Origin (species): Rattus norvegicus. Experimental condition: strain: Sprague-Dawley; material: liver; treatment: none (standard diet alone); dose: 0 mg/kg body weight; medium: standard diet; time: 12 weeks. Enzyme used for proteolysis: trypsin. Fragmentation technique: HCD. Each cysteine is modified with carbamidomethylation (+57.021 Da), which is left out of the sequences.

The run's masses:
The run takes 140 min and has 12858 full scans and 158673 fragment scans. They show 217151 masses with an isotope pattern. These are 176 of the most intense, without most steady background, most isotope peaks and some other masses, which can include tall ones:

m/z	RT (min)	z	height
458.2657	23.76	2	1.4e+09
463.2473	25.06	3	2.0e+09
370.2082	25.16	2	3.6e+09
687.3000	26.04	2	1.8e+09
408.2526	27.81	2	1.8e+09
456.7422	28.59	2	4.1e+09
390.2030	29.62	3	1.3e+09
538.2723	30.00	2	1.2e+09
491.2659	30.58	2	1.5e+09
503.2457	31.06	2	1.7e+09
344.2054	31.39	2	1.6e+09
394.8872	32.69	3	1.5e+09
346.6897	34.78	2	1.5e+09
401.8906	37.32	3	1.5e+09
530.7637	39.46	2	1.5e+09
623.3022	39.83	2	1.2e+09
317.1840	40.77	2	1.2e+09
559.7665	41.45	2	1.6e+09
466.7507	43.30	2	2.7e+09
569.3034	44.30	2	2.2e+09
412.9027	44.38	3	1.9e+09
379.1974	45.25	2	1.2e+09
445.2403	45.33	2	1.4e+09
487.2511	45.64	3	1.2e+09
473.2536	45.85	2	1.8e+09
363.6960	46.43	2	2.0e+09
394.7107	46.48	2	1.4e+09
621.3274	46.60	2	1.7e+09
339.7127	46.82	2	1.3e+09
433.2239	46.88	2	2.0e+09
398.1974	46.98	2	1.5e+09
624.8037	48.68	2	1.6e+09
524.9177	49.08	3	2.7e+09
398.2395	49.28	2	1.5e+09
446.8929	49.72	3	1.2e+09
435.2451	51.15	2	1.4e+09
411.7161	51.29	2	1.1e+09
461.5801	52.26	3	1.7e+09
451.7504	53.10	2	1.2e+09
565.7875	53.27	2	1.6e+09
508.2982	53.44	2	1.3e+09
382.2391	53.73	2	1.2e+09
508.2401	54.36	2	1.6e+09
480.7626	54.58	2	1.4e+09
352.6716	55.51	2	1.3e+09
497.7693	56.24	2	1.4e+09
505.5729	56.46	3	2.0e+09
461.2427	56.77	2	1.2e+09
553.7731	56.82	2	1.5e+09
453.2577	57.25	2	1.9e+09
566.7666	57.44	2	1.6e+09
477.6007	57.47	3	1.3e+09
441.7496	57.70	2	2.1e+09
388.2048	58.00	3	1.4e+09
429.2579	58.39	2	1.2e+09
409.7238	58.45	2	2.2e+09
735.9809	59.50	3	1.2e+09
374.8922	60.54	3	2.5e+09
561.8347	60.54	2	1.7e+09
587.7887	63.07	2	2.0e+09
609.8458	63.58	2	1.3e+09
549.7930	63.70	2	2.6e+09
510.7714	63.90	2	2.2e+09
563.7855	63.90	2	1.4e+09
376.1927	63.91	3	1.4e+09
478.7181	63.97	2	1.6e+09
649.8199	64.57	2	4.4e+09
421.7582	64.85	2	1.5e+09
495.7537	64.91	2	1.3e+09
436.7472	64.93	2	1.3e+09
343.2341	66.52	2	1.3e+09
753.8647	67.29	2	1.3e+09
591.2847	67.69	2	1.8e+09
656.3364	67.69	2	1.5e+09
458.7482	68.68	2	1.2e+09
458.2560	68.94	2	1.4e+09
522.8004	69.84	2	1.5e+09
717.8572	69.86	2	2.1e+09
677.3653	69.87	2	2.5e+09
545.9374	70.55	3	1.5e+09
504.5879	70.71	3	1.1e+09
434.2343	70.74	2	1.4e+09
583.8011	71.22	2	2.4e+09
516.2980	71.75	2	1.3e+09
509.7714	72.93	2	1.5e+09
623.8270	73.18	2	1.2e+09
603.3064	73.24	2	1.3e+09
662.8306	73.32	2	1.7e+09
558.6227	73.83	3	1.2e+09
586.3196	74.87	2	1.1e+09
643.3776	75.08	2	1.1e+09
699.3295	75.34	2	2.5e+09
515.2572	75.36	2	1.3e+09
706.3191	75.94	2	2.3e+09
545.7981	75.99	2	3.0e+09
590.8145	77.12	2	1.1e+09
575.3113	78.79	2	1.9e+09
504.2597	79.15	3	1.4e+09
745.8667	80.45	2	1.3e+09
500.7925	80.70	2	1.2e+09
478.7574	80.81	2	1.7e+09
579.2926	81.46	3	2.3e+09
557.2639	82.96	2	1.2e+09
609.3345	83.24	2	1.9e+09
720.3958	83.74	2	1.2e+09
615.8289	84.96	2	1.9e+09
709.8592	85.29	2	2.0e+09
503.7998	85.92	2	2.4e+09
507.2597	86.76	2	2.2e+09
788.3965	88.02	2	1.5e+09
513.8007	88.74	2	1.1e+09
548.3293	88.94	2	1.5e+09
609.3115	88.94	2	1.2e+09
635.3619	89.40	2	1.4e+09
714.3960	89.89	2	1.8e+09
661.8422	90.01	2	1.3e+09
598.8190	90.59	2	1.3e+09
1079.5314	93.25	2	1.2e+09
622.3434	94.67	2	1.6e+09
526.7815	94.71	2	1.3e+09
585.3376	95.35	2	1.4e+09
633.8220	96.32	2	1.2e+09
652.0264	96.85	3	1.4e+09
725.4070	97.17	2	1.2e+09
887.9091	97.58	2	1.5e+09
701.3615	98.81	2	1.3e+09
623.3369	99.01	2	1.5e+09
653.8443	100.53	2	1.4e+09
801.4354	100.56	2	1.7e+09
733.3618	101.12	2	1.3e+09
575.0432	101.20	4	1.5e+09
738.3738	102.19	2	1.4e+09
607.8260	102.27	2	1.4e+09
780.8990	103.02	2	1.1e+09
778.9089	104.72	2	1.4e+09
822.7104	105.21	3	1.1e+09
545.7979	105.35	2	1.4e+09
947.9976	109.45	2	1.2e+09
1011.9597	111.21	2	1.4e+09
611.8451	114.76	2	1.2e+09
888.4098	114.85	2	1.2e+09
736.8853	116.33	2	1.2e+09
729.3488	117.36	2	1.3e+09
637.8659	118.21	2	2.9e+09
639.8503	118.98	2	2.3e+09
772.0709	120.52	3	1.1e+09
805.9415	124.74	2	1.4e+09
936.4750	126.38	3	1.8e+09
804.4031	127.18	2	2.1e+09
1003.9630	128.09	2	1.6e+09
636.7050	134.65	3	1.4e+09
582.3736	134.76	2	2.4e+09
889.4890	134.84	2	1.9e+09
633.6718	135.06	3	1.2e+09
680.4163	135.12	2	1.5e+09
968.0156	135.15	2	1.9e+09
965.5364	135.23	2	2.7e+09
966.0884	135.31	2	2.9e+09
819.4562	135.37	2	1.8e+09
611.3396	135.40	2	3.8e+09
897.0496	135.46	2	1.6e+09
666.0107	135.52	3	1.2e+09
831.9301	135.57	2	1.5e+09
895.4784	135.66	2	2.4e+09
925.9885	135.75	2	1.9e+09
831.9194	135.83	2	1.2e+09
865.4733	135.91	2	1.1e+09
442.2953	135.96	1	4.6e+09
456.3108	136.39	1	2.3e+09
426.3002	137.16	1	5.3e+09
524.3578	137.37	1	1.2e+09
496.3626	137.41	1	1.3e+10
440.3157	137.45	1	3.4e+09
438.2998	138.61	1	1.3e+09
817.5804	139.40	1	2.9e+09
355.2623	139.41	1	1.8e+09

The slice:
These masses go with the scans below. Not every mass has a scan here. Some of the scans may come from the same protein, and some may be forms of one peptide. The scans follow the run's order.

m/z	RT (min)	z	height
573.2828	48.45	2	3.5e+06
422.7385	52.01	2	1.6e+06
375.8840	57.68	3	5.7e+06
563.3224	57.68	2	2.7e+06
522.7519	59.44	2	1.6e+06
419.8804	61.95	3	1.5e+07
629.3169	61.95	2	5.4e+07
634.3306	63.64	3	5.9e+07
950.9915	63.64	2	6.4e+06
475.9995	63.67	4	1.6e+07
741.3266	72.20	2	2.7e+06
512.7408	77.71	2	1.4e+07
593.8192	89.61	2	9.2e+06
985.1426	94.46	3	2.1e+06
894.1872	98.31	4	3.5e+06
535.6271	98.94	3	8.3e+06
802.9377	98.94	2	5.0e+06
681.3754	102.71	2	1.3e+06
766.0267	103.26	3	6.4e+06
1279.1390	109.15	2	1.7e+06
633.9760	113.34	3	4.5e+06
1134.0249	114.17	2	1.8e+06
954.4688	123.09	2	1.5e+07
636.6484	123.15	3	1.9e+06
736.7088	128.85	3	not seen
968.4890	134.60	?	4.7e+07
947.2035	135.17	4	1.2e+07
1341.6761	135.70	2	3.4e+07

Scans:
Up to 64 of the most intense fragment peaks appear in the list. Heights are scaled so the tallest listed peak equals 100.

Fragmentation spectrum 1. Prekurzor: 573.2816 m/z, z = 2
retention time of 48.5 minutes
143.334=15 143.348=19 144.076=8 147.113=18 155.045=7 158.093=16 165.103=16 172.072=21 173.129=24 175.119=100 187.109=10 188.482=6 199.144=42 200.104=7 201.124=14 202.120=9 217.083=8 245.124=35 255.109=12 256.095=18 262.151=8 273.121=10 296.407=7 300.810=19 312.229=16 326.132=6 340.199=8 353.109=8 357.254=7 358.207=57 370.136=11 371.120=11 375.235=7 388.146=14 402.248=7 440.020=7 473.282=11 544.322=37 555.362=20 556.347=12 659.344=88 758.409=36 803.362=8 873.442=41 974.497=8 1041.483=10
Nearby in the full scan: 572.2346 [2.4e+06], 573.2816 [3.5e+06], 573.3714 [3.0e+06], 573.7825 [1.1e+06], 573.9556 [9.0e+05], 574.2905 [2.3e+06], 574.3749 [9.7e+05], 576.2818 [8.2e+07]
Ranking:
* NGTDVDAANLR, firm, 99%
From: Caspase-3 (Casp3, P55213)
Annotation:
175.12  y1
659.34  y6
873.44  y8
544.32  y5
758.41  y7
245.12  a3
172.07  b2
256.10  b3-17
158.09  y1-17
388.15  b4
255.11  b3-18
370.14  b4-18
371.12  b4-17
473.28  y4
273.12  b3
217.08  int TD
974.50  y9
144.08  a2
155.05  b2-17
402.25  y3

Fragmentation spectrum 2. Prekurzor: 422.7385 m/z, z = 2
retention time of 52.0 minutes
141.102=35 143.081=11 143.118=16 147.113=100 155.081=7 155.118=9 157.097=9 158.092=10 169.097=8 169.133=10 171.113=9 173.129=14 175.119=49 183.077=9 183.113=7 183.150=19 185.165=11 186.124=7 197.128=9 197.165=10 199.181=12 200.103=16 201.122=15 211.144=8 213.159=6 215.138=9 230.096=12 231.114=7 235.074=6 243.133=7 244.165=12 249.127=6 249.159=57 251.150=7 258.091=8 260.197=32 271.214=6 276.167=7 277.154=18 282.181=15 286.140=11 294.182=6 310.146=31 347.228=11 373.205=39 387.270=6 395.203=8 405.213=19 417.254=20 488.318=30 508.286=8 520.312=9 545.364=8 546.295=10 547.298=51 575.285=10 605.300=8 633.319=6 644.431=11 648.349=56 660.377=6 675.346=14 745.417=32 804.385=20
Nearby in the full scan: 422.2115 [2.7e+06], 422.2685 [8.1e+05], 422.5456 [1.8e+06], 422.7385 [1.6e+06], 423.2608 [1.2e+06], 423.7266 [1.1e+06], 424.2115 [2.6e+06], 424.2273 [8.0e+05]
Ranking:
* VPCTVLR, firm, 98%
From: Serpin family A member 4 (Serpina4, A0ABK0LIE8)
Annotation:
648.35  y5
175.12  y1
373.21  y6^2+
488.32  y4
169.13  a2
158.09  y1-17
197.13  b2
387.27  y3

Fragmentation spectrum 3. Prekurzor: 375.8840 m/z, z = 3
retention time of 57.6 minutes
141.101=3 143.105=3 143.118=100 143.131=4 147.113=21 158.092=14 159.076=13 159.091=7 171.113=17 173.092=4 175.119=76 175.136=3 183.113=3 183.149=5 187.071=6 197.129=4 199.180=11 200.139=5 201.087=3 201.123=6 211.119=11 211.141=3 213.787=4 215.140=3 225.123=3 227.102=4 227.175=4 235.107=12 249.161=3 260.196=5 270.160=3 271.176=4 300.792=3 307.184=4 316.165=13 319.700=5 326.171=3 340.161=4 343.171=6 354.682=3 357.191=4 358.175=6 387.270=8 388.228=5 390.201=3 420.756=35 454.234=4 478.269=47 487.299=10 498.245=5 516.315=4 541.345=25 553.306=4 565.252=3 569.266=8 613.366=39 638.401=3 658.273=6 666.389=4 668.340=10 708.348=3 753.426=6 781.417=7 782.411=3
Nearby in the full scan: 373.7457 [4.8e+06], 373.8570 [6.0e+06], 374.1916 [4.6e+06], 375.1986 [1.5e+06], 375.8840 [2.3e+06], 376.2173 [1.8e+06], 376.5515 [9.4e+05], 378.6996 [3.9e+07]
Ranking:
* GLDARPEVIR, firm, 99%
From: Cadherin-1 (Cdh1, Q9R0T4)
Annotation:
143.12  a2
175.12  y1
478.27  y8^2+
613.37  y5
420.76  y7^2+
171.11  b2
158.09  y1-17
159.08  int DA-28
387.27  y3
343.17  int DAR
187.07  int DA
271.18  y2-17
307.18  y5^2+
516.32  y4
227.10  int PE
326.17  int PEV

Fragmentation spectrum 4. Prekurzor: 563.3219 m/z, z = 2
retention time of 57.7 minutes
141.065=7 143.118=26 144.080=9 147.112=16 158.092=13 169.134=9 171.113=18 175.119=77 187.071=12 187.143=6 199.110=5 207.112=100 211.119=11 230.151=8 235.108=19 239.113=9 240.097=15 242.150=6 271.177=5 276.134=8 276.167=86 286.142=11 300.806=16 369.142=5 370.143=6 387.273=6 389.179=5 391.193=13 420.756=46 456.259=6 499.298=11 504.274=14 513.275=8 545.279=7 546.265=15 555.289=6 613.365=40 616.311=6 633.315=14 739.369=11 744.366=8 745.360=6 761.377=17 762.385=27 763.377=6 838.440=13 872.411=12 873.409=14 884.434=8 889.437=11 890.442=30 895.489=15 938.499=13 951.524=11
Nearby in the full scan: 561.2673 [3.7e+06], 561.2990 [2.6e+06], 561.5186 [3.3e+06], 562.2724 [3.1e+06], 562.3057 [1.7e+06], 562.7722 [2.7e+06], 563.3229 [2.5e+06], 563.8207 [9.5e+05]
Same neutral mass as scan 3, at another charge and at about the same time. The peaks in common include scan 3's b2, y1, y3, y5 and y7^2+.
Ranking:
* GLDARPEVIR, firm, 99%
From: Cadherin-1 (Cdh1, Q9R0T4)
Annotation:
175.12  y1
420.76  y7^2+
613.37  y5
143.12  a2
171.11  b2
158.09  y1-17
938.50  y8-17
838.44  b8
951.52  b9
739.37  b7
286.14  b3
513.28  b5
387.27  y3
456.26  int LDAR
271.18  y2-17

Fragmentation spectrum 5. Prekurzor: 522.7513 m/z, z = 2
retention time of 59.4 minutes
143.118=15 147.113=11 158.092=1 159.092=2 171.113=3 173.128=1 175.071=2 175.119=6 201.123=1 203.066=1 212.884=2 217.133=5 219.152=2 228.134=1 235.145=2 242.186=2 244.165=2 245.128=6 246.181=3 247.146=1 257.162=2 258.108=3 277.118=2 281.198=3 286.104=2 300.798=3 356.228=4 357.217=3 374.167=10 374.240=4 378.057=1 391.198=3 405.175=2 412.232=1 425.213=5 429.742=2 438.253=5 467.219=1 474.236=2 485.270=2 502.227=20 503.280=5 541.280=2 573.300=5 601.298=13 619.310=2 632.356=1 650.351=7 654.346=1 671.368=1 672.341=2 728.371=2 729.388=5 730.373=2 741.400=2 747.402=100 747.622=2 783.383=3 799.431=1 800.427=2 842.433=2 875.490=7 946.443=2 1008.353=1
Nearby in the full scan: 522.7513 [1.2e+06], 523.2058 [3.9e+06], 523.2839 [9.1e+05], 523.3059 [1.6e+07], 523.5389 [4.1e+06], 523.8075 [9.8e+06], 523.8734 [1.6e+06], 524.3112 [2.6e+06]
Ranking:
* DSTSLEHQK, good, 90%
From: Eukaryotic translation initiation factor 3 subunit I (Eif3i, B0BNA7)
Annotation:
147.11  y1
741.40  y6
175.07  a2
257.16  y2-18
541.28  y4
842.43  y7
286.10  b3-18
412.23  y3
654.35  y5
203.07  b2

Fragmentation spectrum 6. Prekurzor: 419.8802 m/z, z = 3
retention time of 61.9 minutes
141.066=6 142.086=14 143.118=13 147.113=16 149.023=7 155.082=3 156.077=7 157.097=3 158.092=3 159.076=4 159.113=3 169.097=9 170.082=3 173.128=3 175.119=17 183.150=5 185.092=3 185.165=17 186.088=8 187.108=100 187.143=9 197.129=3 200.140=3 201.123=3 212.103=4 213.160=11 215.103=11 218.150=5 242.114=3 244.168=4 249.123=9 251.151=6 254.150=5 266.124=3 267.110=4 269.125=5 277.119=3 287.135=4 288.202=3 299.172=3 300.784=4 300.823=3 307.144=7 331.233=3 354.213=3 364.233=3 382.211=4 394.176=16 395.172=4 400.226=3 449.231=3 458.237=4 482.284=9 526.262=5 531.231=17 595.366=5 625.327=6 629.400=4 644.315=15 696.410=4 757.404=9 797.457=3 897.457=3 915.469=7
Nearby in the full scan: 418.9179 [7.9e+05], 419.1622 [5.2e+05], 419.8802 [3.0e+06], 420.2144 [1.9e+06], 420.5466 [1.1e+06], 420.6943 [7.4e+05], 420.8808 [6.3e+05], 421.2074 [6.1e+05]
Ranking:
* DVGAGTLLHSCK, firm, 99%
From: Cytosolic non-specific dipeptidase (Cndp2, Q6Q0N1)
Annotation:
187.11  a2
531.23  y4
394.18  y3
147.11  y1
644.32  y5
215.10  b2
757.40  y6
186.09  int GAG
915.47  y8
307.14  y2
251.15  int LH
141.07  int GT-18
287.14  int GAGT
458.24  y8^2+
159.08  int GT
449.23  y8-18^2+
364.23  int LLH
157.10  int VG
266.12  y4^2+
897.46  y8-18

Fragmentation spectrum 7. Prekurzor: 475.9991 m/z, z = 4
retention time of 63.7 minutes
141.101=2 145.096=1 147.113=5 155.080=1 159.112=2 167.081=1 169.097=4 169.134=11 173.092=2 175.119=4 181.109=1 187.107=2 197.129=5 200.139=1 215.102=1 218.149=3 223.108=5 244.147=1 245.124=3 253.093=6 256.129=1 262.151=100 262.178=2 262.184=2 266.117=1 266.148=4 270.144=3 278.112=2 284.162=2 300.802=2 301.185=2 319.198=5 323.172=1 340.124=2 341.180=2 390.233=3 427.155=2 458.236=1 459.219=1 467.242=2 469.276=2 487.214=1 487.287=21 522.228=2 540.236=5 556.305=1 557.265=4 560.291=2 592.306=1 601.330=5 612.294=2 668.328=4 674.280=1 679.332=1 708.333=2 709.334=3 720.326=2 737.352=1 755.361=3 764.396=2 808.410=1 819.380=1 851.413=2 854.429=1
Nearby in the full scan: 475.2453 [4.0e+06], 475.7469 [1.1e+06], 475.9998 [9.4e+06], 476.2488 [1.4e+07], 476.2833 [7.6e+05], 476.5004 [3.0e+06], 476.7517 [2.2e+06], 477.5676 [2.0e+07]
Ranking:
* HDSSLKPVSVSYNPATAK, firm, 99%
From: Carbonic anhydrase 1 (Ca1, B0BNN3)
Annotation:
487.29  y5
253.09  b2
319.20  y3
540.24  b5
147.11  y1
601.33  y6
266.15  int PVS-18
668.33  b6
390.23  y4
270.14  int PAT
218.15  y2
522.23  b5-18
427.16  b4
560.29  b11-18^2+
469.28  y5-18
341.18  int PATA
764.40  y7
187.11  y4-17^2+
284.16  int PVS
467.24  b9-18^2+
301.19  y3-18
851.41  y8
340.12  b3
244.15  y5^2+
200.14  y2-18

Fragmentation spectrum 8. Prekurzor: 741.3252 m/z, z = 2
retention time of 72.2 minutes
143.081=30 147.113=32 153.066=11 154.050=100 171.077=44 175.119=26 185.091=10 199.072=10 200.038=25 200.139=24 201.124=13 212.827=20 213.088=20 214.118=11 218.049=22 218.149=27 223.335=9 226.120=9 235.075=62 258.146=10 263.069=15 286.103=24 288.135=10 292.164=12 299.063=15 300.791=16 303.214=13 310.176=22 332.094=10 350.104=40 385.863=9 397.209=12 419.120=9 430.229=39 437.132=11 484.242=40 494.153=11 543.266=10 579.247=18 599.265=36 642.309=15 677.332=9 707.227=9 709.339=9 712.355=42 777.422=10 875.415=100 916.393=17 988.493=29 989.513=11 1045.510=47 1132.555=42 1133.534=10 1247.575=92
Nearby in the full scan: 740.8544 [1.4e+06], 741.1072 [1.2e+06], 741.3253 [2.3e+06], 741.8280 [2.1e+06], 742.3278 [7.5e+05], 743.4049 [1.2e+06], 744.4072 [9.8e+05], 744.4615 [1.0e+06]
Ranking:
* SM[Oxidation]DSGIYLDSSYK, firm, 99%
From: Caspase-3 (Casp3, P55213)
Annotation:
875.42  y7
1247.58  y11
235.08  b2
1045.51  y9
171.08  b2-64
1132.56  y10
712.36  y6
484.24  y4
350.10  b3
599.27  y5
147.11  y1
988.49  y8
286.10  b3-64
310.18  y2
263.07  int M[Oxidation]D
397.21  y3
292.16  y2-18
494.15  b5
437.13  b4
332.09  b3-18
258.15  int SGI
419.12  b4-18

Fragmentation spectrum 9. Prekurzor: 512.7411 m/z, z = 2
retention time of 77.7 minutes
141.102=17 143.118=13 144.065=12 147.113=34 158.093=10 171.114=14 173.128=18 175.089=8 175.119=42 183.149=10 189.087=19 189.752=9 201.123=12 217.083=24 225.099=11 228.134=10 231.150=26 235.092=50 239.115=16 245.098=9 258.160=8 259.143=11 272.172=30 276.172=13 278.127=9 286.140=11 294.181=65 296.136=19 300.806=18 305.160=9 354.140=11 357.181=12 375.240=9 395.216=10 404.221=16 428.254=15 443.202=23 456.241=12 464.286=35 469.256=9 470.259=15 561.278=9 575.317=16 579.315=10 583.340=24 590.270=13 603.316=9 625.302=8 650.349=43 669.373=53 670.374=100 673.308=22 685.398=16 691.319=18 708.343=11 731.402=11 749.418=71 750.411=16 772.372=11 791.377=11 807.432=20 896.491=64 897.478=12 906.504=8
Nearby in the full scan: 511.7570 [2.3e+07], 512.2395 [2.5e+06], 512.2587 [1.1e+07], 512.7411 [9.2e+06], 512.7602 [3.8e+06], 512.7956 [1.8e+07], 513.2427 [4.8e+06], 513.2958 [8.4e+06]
Ranking:
* QVEVCDFK, fair, 70%
From: RCG31912, isoform CRA_a (rCG_31912, A6JNI5), if the peptide is right
Annotation:
294.18  y2
147.11  y1
456.24  b4
228.13  b2
Another precursor seems to contribute: KFVADGIFK/2 at m/z 512.80, with b2 276.17, b3 375.24, y4 464.29, y5 579.32, y6 650.35, y7 749.42, y8 896.49

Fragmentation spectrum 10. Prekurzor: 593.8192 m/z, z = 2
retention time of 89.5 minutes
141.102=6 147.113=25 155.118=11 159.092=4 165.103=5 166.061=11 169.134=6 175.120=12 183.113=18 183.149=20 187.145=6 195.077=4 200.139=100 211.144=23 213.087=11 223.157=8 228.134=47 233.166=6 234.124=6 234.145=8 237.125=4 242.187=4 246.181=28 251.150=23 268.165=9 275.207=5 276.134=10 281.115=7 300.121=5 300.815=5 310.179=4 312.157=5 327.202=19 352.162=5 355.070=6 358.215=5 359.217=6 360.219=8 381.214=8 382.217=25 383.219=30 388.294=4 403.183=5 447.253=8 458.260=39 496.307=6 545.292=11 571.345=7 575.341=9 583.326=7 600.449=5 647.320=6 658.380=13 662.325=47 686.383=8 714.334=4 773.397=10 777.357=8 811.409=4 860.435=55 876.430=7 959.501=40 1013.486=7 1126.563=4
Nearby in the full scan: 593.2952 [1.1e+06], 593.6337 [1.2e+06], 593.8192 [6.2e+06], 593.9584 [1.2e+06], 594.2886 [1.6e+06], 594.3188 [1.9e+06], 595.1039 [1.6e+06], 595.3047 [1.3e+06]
Ranking:
* NLVSDLSPDVK, firm, 99%
From: Serpin family A member 4 (Serpina4, A0ABK0LIE8)
Annotation:
200.14  a2
860.44  y8
228.13  b2
959.50  y9
458.26  y4
246.18  y2
147.11  y1
327.20  b3
658.38  y6
213.09  int PD
545.29  y5
773.40  y7
312.16  int PDV
403.18  int SDLS
310.18  b3-17

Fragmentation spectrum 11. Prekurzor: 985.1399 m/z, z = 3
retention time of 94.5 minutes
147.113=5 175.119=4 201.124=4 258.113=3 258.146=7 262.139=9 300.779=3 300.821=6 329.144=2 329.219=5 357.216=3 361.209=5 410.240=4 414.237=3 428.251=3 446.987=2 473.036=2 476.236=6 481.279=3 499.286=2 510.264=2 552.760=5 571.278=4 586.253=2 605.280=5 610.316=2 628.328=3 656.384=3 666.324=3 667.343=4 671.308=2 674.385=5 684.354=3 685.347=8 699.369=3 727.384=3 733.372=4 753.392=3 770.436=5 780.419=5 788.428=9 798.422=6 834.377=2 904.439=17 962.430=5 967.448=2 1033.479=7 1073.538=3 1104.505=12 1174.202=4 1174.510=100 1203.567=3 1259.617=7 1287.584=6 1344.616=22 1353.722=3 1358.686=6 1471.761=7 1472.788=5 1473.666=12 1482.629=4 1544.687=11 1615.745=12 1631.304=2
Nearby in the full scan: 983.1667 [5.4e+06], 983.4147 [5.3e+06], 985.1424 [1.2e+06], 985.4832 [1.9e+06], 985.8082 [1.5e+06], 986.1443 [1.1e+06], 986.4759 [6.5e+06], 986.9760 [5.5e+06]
Ranking: no reliable match

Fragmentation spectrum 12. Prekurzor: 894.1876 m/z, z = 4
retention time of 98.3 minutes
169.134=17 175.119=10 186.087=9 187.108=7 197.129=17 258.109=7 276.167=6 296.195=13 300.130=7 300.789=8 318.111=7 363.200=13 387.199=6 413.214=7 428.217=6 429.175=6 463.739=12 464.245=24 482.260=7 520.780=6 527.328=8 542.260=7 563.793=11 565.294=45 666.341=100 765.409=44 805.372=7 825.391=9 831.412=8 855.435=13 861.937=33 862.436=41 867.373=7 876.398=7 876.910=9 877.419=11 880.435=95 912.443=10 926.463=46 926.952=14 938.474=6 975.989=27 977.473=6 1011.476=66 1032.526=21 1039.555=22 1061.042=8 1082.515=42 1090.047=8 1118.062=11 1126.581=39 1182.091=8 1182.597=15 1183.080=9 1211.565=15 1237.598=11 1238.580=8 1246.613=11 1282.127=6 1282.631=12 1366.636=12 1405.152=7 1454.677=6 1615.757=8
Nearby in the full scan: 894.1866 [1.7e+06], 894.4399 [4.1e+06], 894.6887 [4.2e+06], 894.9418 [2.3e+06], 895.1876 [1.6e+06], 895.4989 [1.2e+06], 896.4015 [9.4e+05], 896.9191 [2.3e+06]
Ranking:
* TERPVNSAALSPNYDHVVLGGGQEAMDVTTTSTR, firm, 99%
From: Eukaryotic translation initiation factor 3 subunit I (Eif3i, B0BNA7)
Annotation:
666.34  y6
880.44  y8
1011.48  y9
926.46  b9
565.29  y5
765.41  y7
1082.52  y10
862.44  y8-18
1126.58  b11
975.99  b18^2+
464.25  y4
1039.56  b10
1032.53  b19^2+
169.13  int PV-28
197.13  int PV
1211.57  y11
1182.60  b23^2+ 13C
363.20  y3
855.44  b8
1282.63  b25^2+ 13C
463.74  b9^2+
563.79  b11^2+
1118.06  b22^2+
1237.60  b24-18^2+
1246.61  b24^2+
175.12  y1
186.09  int GQ
876.91  b16^2+
1061.04  b20^2+
1182.09  b23^2+
831.41  b24^3+
1615.76  b15
258.11  int QE
318.11  int AMD
300.13  int GGGQ
1405.15  b27^2+
387.20  b3
428.22  b8^2+
1282.13  b25^2+
276.17  y2
1454.68  b28^2+

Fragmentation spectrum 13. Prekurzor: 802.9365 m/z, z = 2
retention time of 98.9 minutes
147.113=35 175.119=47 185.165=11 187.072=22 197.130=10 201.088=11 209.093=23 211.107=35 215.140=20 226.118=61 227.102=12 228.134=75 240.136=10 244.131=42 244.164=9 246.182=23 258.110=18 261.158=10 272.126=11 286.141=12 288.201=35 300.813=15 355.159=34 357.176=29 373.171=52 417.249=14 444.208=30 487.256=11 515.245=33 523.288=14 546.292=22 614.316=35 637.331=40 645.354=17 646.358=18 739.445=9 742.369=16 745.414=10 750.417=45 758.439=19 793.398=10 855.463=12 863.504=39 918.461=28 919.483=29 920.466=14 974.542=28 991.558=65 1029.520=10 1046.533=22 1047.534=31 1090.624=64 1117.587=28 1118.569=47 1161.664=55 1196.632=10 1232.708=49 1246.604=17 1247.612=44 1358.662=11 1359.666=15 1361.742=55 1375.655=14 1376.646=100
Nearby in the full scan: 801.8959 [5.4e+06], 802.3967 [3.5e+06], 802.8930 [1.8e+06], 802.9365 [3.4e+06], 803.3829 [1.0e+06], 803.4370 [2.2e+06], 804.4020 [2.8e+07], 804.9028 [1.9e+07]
Ranking:
* DKEAAVQLINNYVK, firm, 99%
From: Serpin family A member 4 (Serpina4, A0ABK0LIE8)
Annotation:
228.13  int VQ
991.56  y8
1090.62  y9
226.12  b2-18
1161.66  y10
1361.74  y12
373.17  b3
1232.71  y11
750.42  y6
244.13  b2
637.33  y5
863.50  y7
614.32  b6
147.11  y1
355.16  b3-18
515.25  b5
444.21  b4
974.54  y8-17
246.18  y2
742.37  b7
523.29  y4
227.10  b2-17
855.46  b8
272.13  int EAA
201.09  int EA
1196.63  b11
745.41  y13^2+

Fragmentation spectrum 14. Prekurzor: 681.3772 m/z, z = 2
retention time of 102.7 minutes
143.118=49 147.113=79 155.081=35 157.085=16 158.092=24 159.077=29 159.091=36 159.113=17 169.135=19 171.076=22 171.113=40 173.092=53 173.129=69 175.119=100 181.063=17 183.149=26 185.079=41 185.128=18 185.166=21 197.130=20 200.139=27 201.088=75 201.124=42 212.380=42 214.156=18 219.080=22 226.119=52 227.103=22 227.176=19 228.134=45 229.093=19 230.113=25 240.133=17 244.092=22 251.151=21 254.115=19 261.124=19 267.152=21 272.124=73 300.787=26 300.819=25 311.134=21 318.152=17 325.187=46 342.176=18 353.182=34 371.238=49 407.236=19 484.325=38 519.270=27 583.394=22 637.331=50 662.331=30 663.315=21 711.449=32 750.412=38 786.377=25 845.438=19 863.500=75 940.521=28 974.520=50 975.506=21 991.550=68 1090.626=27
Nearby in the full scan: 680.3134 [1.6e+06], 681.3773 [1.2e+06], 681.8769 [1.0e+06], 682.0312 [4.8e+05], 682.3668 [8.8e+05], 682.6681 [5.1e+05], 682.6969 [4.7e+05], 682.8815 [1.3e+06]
Against scan 13, the neutral mass is about 243.12 Da lighter. Recurring here: that scan's y1, y5, y6, y7, y8 and y9. Moved by the same mass: scan 13's b4 to 201.09 (b2 here), b5 to 272.12 (b3 here).
Ranking:
* EAAVQLINNYVK, firm, 99%
From: Serpin family A member 4 (Serpina4, A0ABK0LIE8)
Annotation:
147.11  y1
863.50  y7
201.09  b2
272.12  b3
991.55  y8
173.09  a2
637.33  y5
974.52  y8-17
750.41  y6
353.18  b4-18
1090.63  y9
254.12  b3-18
342.18  int INN

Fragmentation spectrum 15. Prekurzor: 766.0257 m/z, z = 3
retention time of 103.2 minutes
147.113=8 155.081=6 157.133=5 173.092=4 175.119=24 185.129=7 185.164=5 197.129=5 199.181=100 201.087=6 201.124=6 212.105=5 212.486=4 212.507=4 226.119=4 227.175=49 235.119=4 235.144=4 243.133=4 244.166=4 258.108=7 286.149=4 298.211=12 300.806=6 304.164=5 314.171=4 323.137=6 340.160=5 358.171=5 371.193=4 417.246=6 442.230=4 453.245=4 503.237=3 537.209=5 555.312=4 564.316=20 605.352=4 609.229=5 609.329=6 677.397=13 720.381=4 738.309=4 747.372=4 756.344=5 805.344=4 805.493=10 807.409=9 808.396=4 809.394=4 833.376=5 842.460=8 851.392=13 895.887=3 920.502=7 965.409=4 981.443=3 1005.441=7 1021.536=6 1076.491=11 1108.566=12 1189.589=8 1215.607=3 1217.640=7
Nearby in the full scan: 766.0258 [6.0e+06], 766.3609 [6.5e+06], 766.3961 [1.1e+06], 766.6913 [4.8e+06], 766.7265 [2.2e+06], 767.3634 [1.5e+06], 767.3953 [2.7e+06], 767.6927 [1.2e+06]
Ranking: unknown
Several fragments fit a peptide of similar m/z: AADHVEDLPGALSTLSDLHAHK/3 at m/z 766.39, with y1 147.11, b3 258.11, y5 605.35, y6 720.38, b7 738.31, y7 807.41, b8 851.39, y9 1021.54, b12 1189.59

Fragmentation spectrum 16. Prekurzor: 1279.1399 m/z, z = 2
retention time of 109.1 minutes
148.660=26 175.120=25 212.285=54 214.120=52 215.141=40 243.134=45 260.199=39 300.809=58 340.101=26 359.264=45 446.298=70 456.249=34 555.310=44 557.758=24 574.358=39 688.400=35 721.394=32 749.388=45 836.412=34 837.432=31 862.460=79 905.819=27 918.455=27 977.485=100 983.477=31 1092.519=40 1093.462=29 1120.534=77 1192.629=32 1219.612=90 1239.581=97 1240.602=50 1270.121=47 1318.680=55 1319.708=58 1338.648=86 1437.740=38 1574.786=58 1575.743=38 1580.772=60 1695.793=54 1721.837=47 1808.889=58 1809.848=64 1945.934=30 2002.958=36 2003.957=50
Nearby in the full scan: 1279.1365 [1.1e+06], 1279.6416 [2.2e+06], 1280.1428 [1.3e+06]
Ranking:
* EIVNVGHSFHVVFDDSSNQSVLK, good, 95%
From: Carbonic anhydrase 1 (Ca1, B0BNN3)
Annotation:
977.49  y9
1239.58  y11
1219.61  b11
1338.65  y12
862.46  y8
1120.53  b10
446.30  y4
1580.77  b14
1574.79  y14
1808.89  y16
1318.68  b12
1695.79  b15
214.12  int VN
2003.96  y18 13C
1721.84  y15
1270.12  p-18^2+
243.13  b2
359.26  y3
749.39  b7
555.31  b5
1092.52  y10
215.14  a2
574.36  y5
260.20  y2
1437.74  y13
2002.96  y18
688.40  y6
836.41  b8
456.25  b4
721.39  a7
983.48  b9
1945.93  y17

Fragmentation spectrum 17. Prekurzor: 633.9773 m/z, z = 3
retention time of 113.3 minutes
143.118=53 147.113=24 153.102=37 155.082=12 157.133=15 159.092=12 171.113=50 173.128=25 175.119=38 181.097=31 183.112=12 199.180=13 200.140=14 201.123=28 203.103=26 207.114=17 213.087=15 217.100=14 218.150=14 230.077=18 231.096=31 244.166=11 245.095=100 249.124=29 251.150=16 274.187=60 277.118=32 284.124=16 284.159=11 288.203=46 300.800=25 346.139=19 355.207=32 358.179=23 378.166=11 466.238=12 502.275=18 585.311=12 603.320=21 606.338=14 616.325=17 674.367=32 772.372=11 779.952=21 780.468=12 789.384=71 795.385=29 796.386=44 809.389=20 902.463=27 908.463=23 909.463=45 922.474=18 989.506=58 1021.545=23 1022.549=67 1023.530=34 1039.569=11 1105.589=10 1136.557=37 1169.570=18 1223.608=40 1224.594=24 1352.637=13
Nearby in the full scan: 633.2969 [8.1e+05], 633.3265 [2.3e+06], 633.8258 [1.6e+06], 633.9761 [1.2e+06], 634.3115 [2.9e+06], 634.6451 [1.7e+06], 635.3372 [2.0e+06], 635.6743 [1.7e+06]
Ranking:
* VATEFESFSLDATFHAK, firm, 99%
From: Caspase-3 (Casp3, P55213)
Annotation:
789.38  y7
989.51  y9
143.12  a2
171.11  b2
1223.61  y11
153.10  b2-18
1136.56  y10
355.21  y3
674.37  y6
201.12  y2-17
902.46  y8
147.11  y1
603.32  y5
502.28  y4
218.15  y2
200.14  y2-18
1352.64  y12
585.31  y5-18
772.37  y7-17
378.17  int TEF
244.17  a3

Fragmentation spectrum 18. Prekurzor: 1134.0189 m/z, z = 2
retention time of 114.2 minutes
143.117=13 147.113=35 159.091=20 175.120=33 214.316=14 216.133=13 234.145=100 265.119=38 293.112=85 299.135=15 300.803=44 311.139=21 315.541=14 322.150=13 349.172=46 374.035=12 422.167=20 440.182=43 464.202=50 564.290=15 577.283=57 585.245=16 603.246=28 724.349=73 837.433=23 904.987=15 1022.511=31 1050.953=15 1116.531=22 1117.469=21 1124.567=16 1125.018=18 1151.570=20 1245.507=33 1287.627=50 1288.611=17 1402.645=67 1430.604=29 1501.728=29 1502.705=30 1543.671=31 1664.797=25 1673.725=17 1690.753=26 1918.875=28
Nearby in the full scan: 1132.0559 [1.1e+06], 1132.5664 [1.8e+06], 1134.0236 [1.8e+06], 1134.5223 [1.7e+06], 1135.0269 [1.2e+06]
Ranking:
* EYFYYVDHQGQLFLDDSK, firm, 99%
From: UPF0598 protein C8orf82 homolog (Q642A4)
Annotation:
234.15  y2
293.11  b2
724.35  y6
1402.65  y12
577.28  y5
1287.63  y11
464.20  y4
349.17  y3
440.18  b3
265.12  a2
147.11  y1
1245.51  b9
1543.67  b12
1022.51  y9
1501.73  y13
1430.60  b11
603.25  b4
1918.88  b15
1690.75  b13
1664.80  y14
837.43  y7
311.14  int YF
1117.47  b8
422.17  b3-18
1125.02  p-18^2+
1673.73  b13-17
585.25  b4-18
216.13  y2-18

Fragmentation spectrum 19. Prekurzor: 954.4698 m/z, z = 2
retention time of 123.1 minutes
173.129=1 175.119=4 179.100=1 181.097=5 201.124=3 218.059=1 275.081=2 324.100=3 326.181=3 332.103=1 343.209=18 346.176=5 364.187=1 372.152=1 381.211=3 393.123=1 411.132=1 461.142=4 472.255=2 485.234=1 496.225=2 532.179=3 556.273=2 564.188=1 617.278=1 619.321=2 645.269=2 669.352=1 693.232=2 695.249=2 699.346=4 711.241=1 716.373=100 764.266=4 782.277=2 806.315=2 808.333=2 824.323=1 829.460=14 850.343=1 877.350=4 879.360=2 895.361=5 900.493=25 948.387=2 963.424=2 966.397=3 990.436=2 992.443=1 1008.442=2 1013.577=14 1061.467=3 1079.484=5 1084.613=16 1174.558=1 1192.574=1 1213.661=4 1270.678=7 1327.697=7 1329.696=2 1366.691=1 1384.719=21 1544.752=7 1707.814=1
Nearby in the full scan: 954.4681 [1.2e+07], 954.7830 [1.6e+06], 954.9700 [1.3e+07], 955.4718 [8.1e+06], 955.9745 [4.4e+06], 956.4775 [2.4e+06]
Ranking:
* LSYCGGGEALAIPFEPAR, firm, 99%
From: UPF0598 protein C8orf82 homolog (Q642A4)
Annotation:
716.37  y6
900.49  y8
1384.72  y14
343.21  y3
1084.61  y10
829.46  y7
1013.58  y9
1327.70  y13
1544.75  y15
1270.68  y12
346.18  b3-18
1079.48  b11
895.36  b9
175.12  y1
1213.66  y11
877.35  b9-18
699.35  y6-17
1061.47  b11-18
201.12  b2
326.18  y3-17
324.10  int YC
472.26  y4
1008.44  b10
990.44  b10-18
806.32  b8-18
619.32  y5
275.08  int CGG
1192.57  b12
332.10  int CGGG
1707.81  y16
824.32  b8
1174.56  b12-18
218.06  int CG
411.13  int SYC
393.12  int SYC-18
173.13  a2
364.19  b3

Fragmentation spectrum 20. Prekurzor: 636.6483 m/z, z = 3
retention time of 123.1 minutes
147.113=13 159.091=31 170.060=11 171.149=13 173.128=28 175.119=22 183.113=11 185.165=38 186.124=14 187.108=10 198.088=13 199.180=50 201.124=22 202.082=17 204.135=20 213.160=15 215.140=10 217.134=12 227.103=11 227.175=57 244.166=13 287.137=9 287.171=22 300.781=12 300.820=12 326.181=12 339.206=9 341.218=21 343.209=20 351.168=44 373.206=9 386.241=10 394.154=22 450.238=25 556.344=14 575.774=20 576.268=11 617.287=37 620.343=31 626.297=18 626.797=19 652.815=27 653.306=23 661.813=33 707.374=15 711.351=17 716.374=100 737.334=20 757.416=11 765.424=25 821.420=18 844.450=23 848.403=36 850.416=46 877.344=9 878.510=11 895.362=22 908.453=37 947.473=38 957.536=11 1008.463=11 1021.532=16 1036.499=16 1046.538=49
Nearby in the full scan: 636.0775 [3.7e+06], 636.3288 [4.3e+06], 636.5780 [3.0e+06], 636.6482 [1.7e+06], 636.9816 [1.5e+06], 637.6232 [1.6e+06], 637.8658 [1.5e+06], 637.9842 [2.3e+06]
Same neutral mass as scan 19, at another charge and at about the same time. The peaks in common include that scan's b2, b9, y1, y3 and y6.
Ranking:
* LSYCGGGEALAIPFEPAR, good, 90%
From: UPF0598 protein C8orf82 homolog (Q642A4)
Annotation:
716.37  y6
173.13  a2
201.12  b2
175.12  y1
895.36  b9
343.21  y3
326.18  y3-17
183.11  b2-18
Another precursor seems to contribute: DRDHGGVLWNTAVVISNSGLVM[Oxidation]GK/4 at m/z 636.08, with y1 147.11, y2 204.14, y3 351.17, y4 450.24, y6 620.34, y7 707.37, b7 737.33, y8 821.42, b8 850.42, y9 908.45, y10 1021.53, b9 1036.50

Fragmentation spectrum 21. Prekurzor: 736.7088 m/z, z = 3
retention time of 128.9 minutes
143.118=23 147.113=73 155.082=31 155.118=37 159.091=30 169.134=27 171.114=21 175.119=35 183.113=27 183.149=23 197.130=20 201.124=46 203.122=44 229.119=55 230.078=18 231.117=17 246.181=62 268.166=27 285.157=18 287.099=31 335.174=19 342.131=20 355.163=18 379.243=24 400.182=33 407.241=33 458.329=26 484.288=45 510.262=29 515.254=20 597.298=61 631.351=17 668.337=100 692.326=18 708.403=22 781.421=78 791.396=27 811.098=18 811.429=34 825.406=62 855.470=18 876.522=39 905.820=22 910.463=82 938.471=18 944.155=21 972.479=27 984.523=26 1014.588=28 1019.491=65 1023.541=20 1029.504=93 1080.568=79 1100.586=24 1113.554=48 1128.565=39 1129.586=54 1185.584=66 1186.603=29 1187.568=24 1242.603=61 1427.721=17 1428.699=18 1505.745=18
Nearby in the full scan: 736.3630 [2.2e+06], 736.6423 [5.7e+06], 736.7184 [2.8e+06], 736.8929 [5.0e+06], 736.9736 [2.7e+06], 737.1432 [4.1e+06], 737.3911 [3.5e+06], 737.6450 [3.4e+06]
Ranking:
* RVEVPEDFGVGLEIASYTAR, good, 90%
From: Cadherin-1 (Cdh1, Q9R0T4)
Annotation:
668.34  y6
1029.50  b9
910.46  y8
1080.57  y10
781.42  y7
1185.58  b11
825.41  b7
597.30  y5
484.29  b4
1128.57  b10
175.12  y1
510.26  y4
972.48  b8
515.25  b9^2+
1023.54  y9
342.13  int PED
1427.72  b13

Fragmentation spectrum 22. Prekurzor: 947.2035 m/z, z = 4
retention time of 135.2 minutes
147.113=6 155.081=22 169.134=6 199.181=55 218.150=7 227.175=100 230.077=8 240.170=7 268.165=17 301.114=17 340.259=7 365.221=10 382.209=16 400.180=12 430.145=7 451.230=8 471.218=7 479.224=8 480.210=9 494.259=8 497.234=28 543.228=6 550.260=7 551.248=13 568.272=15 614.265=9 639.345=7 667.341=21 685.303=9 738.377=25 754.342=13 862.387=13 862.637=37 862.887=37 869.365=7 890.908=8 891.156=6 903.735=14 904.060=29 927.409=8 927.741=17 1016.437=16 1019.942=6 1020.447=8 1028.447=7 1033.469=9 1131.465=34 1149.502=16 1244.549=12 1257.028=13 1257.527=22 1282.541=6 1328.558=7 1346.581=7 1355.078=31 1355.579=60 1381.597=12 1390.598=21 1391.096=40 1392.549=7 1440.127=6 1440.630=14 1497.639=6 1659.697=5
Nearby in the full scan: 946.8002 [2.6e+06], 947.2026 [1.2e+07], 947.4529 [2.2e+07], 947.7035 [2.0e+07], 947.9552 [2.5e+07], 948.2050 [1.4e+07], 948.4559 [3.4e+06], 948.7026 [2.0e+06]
Ranking:
* ILIPGINDAVAPVTDEEHELYDHIDFDMEEFAK, firm, 99%
From: Cytosolic non-specific dipeptidase (Cndp2, Q6Q0N1)
Annotation:
227.18  b2
1355.58  y22^2+ 13C
199.18  a2
1391.10  y23^2+ 13C
862.64  y30^4+ 13C
862.89  y30^4+ 13C2
1131.47  y9
1355.08  y22^2+
497.23  int PGIND
1257.53  y20^2+ 13C
155.08  int PG
1390.60  y23^2+
268.17  int IPG
927.74  y23^3+ 13C
301.11  int NDA
1016.44  y8
1149.50  y30^3+
382.21  int PGIN
568.27  int PGINDA
1440.63  y24^2+ 13C
903.74  y22^3+
754.34  y6
1257.03  y20^2+
862.39  y30^4+
1244.55  y10
1381.60  y11
400.18  int GIND
365.22  y3
614.27  y10-17^2+
1020.45  y16^2+ 13C
494.26  y4
927.41  y23^3+
230.08  int ND
1346.58  y22-17^2+
340.26  b3
869.37  y7
218.15  y2
147.11  y1
1440.13  y24^2+
1019.94  y16^2+
1659.70  y13

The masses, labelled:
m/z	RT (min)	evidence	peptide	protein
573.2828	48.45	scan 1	NGTDVDAANLR	Casp3
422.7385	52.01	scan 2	VPCTVLR	Serpina4
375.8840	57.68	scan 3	GLDARPEVIR	Cdh1
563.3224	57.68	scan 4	GLDARPEVIR	Cdh1
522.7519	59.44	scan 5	DSTSLEHQK	Eif3i
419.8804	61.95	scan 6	DVGAGTLLHSCK	Cndp2
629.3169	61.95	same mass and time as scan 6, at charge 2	DVGAGTLLHSCK	Cndp2
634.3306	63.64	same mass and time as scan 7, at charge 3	HDSSLKPVSVSYNPATAK	Ca1
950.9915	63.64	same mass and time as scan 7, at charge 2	HDSSLKPVSVSYNPATAK	Ca1
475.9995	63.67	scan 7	HDSSLKPVSVSYNPATAK	Ca1
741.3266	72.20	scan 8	SM[Oxidation]DSGIYLDSSYK	Casp3
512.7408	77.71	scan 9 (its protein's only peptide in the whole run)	QVEVCDFK (uncertain)	RCG31912, isoform CRA_a (A6JNI5), if the peptide is right (rests on one peptide)
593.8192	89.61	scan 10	NLVSDLSPDVK	Serpina4
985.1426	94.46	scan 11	unassigned	-
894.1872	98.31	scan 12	TERPVNSAALSPNYDHVVLGGGQEAMDVTTTSTR	Eif3i
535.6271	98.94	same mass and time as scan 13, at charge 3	DKEAAVQLINNYVK	Serpina4
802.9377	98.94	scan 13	DKEAAVQLINNYVK	Serpina4
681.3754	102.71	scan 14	EAAVQLINNYVK	Serpina4
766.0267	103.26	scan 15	unassigned	-
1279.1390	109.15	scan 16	EIVNVGHSFHVVFDDSSNQSVLK	Ca1
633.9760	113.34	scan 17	VATEFESFSLDATFHAK	Casp3
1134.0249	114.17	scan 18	EYFYYVDHQGQLFLDDSK	UPF0598 protein C8orf82 homolog (Q642A4)
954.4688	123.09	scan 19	LSYCGGGEALAIPFEPAR	UPF0598 protein C8orf82 homolog (Q642A4)
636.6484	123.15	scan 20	LSYCGGGEALAIPFEPAR	UPF0598 protein C8orf82 homolog (Q642A4)
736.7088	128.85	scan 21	RVEVPEDFGVGLEIASYTAR	Cdh1
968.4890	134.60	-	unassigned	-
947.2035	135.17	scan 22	ILIPGINDAVAPVTDEEHELYDHIDFDMEEFAK	Cndp2
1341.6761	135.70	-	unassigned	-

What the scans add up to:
- Scans 1, 8 and 17: 3 peptides of Caspase-3 (Casp3, P55213). These scans cover residues 26-38, 65-75 and 243-259 of its 277 residues.
- Scans 2, 10, 13 and 14: 4 peptides of Serpin family A member 4 (Serpina4, A0ABK0LIE8). These scans cover residues 201-214, 223-233 and 288-294 of its 453 residues.
- Scans 3, 4 and 21: 2 peptides of Cadherin-1 (Cdh1, Q9R0T4). These scans cover residues 496-515 and 779-788 of its 886 residues.
- Scans 5 and 12: 2 peptides of Eukaryotic translation initiation factor 3 subunit I (Eif3i, B0BNA7). These scans cover residues 216-224 and 228-261 of its 325 residues.
- Scans 6 and 22: 2 peptides of Cytosolic non-specific dipeptidase (Cndp2, Q6Q0N1). These scans cover residues 257-301 of its 475 residues.
- Scans 7 and 16: 2 peptides of Carbonic anhydrase 1 (Ca1, B0BNN3). These scans cover residues 41-81 of its 261 residues.
- Scans 18, 19 and 20: 2 peptides of UPF0598 protein C8orf82 homolog (Q642A4). These scans cover residues 44-61 and 129-146 of its 218 residues.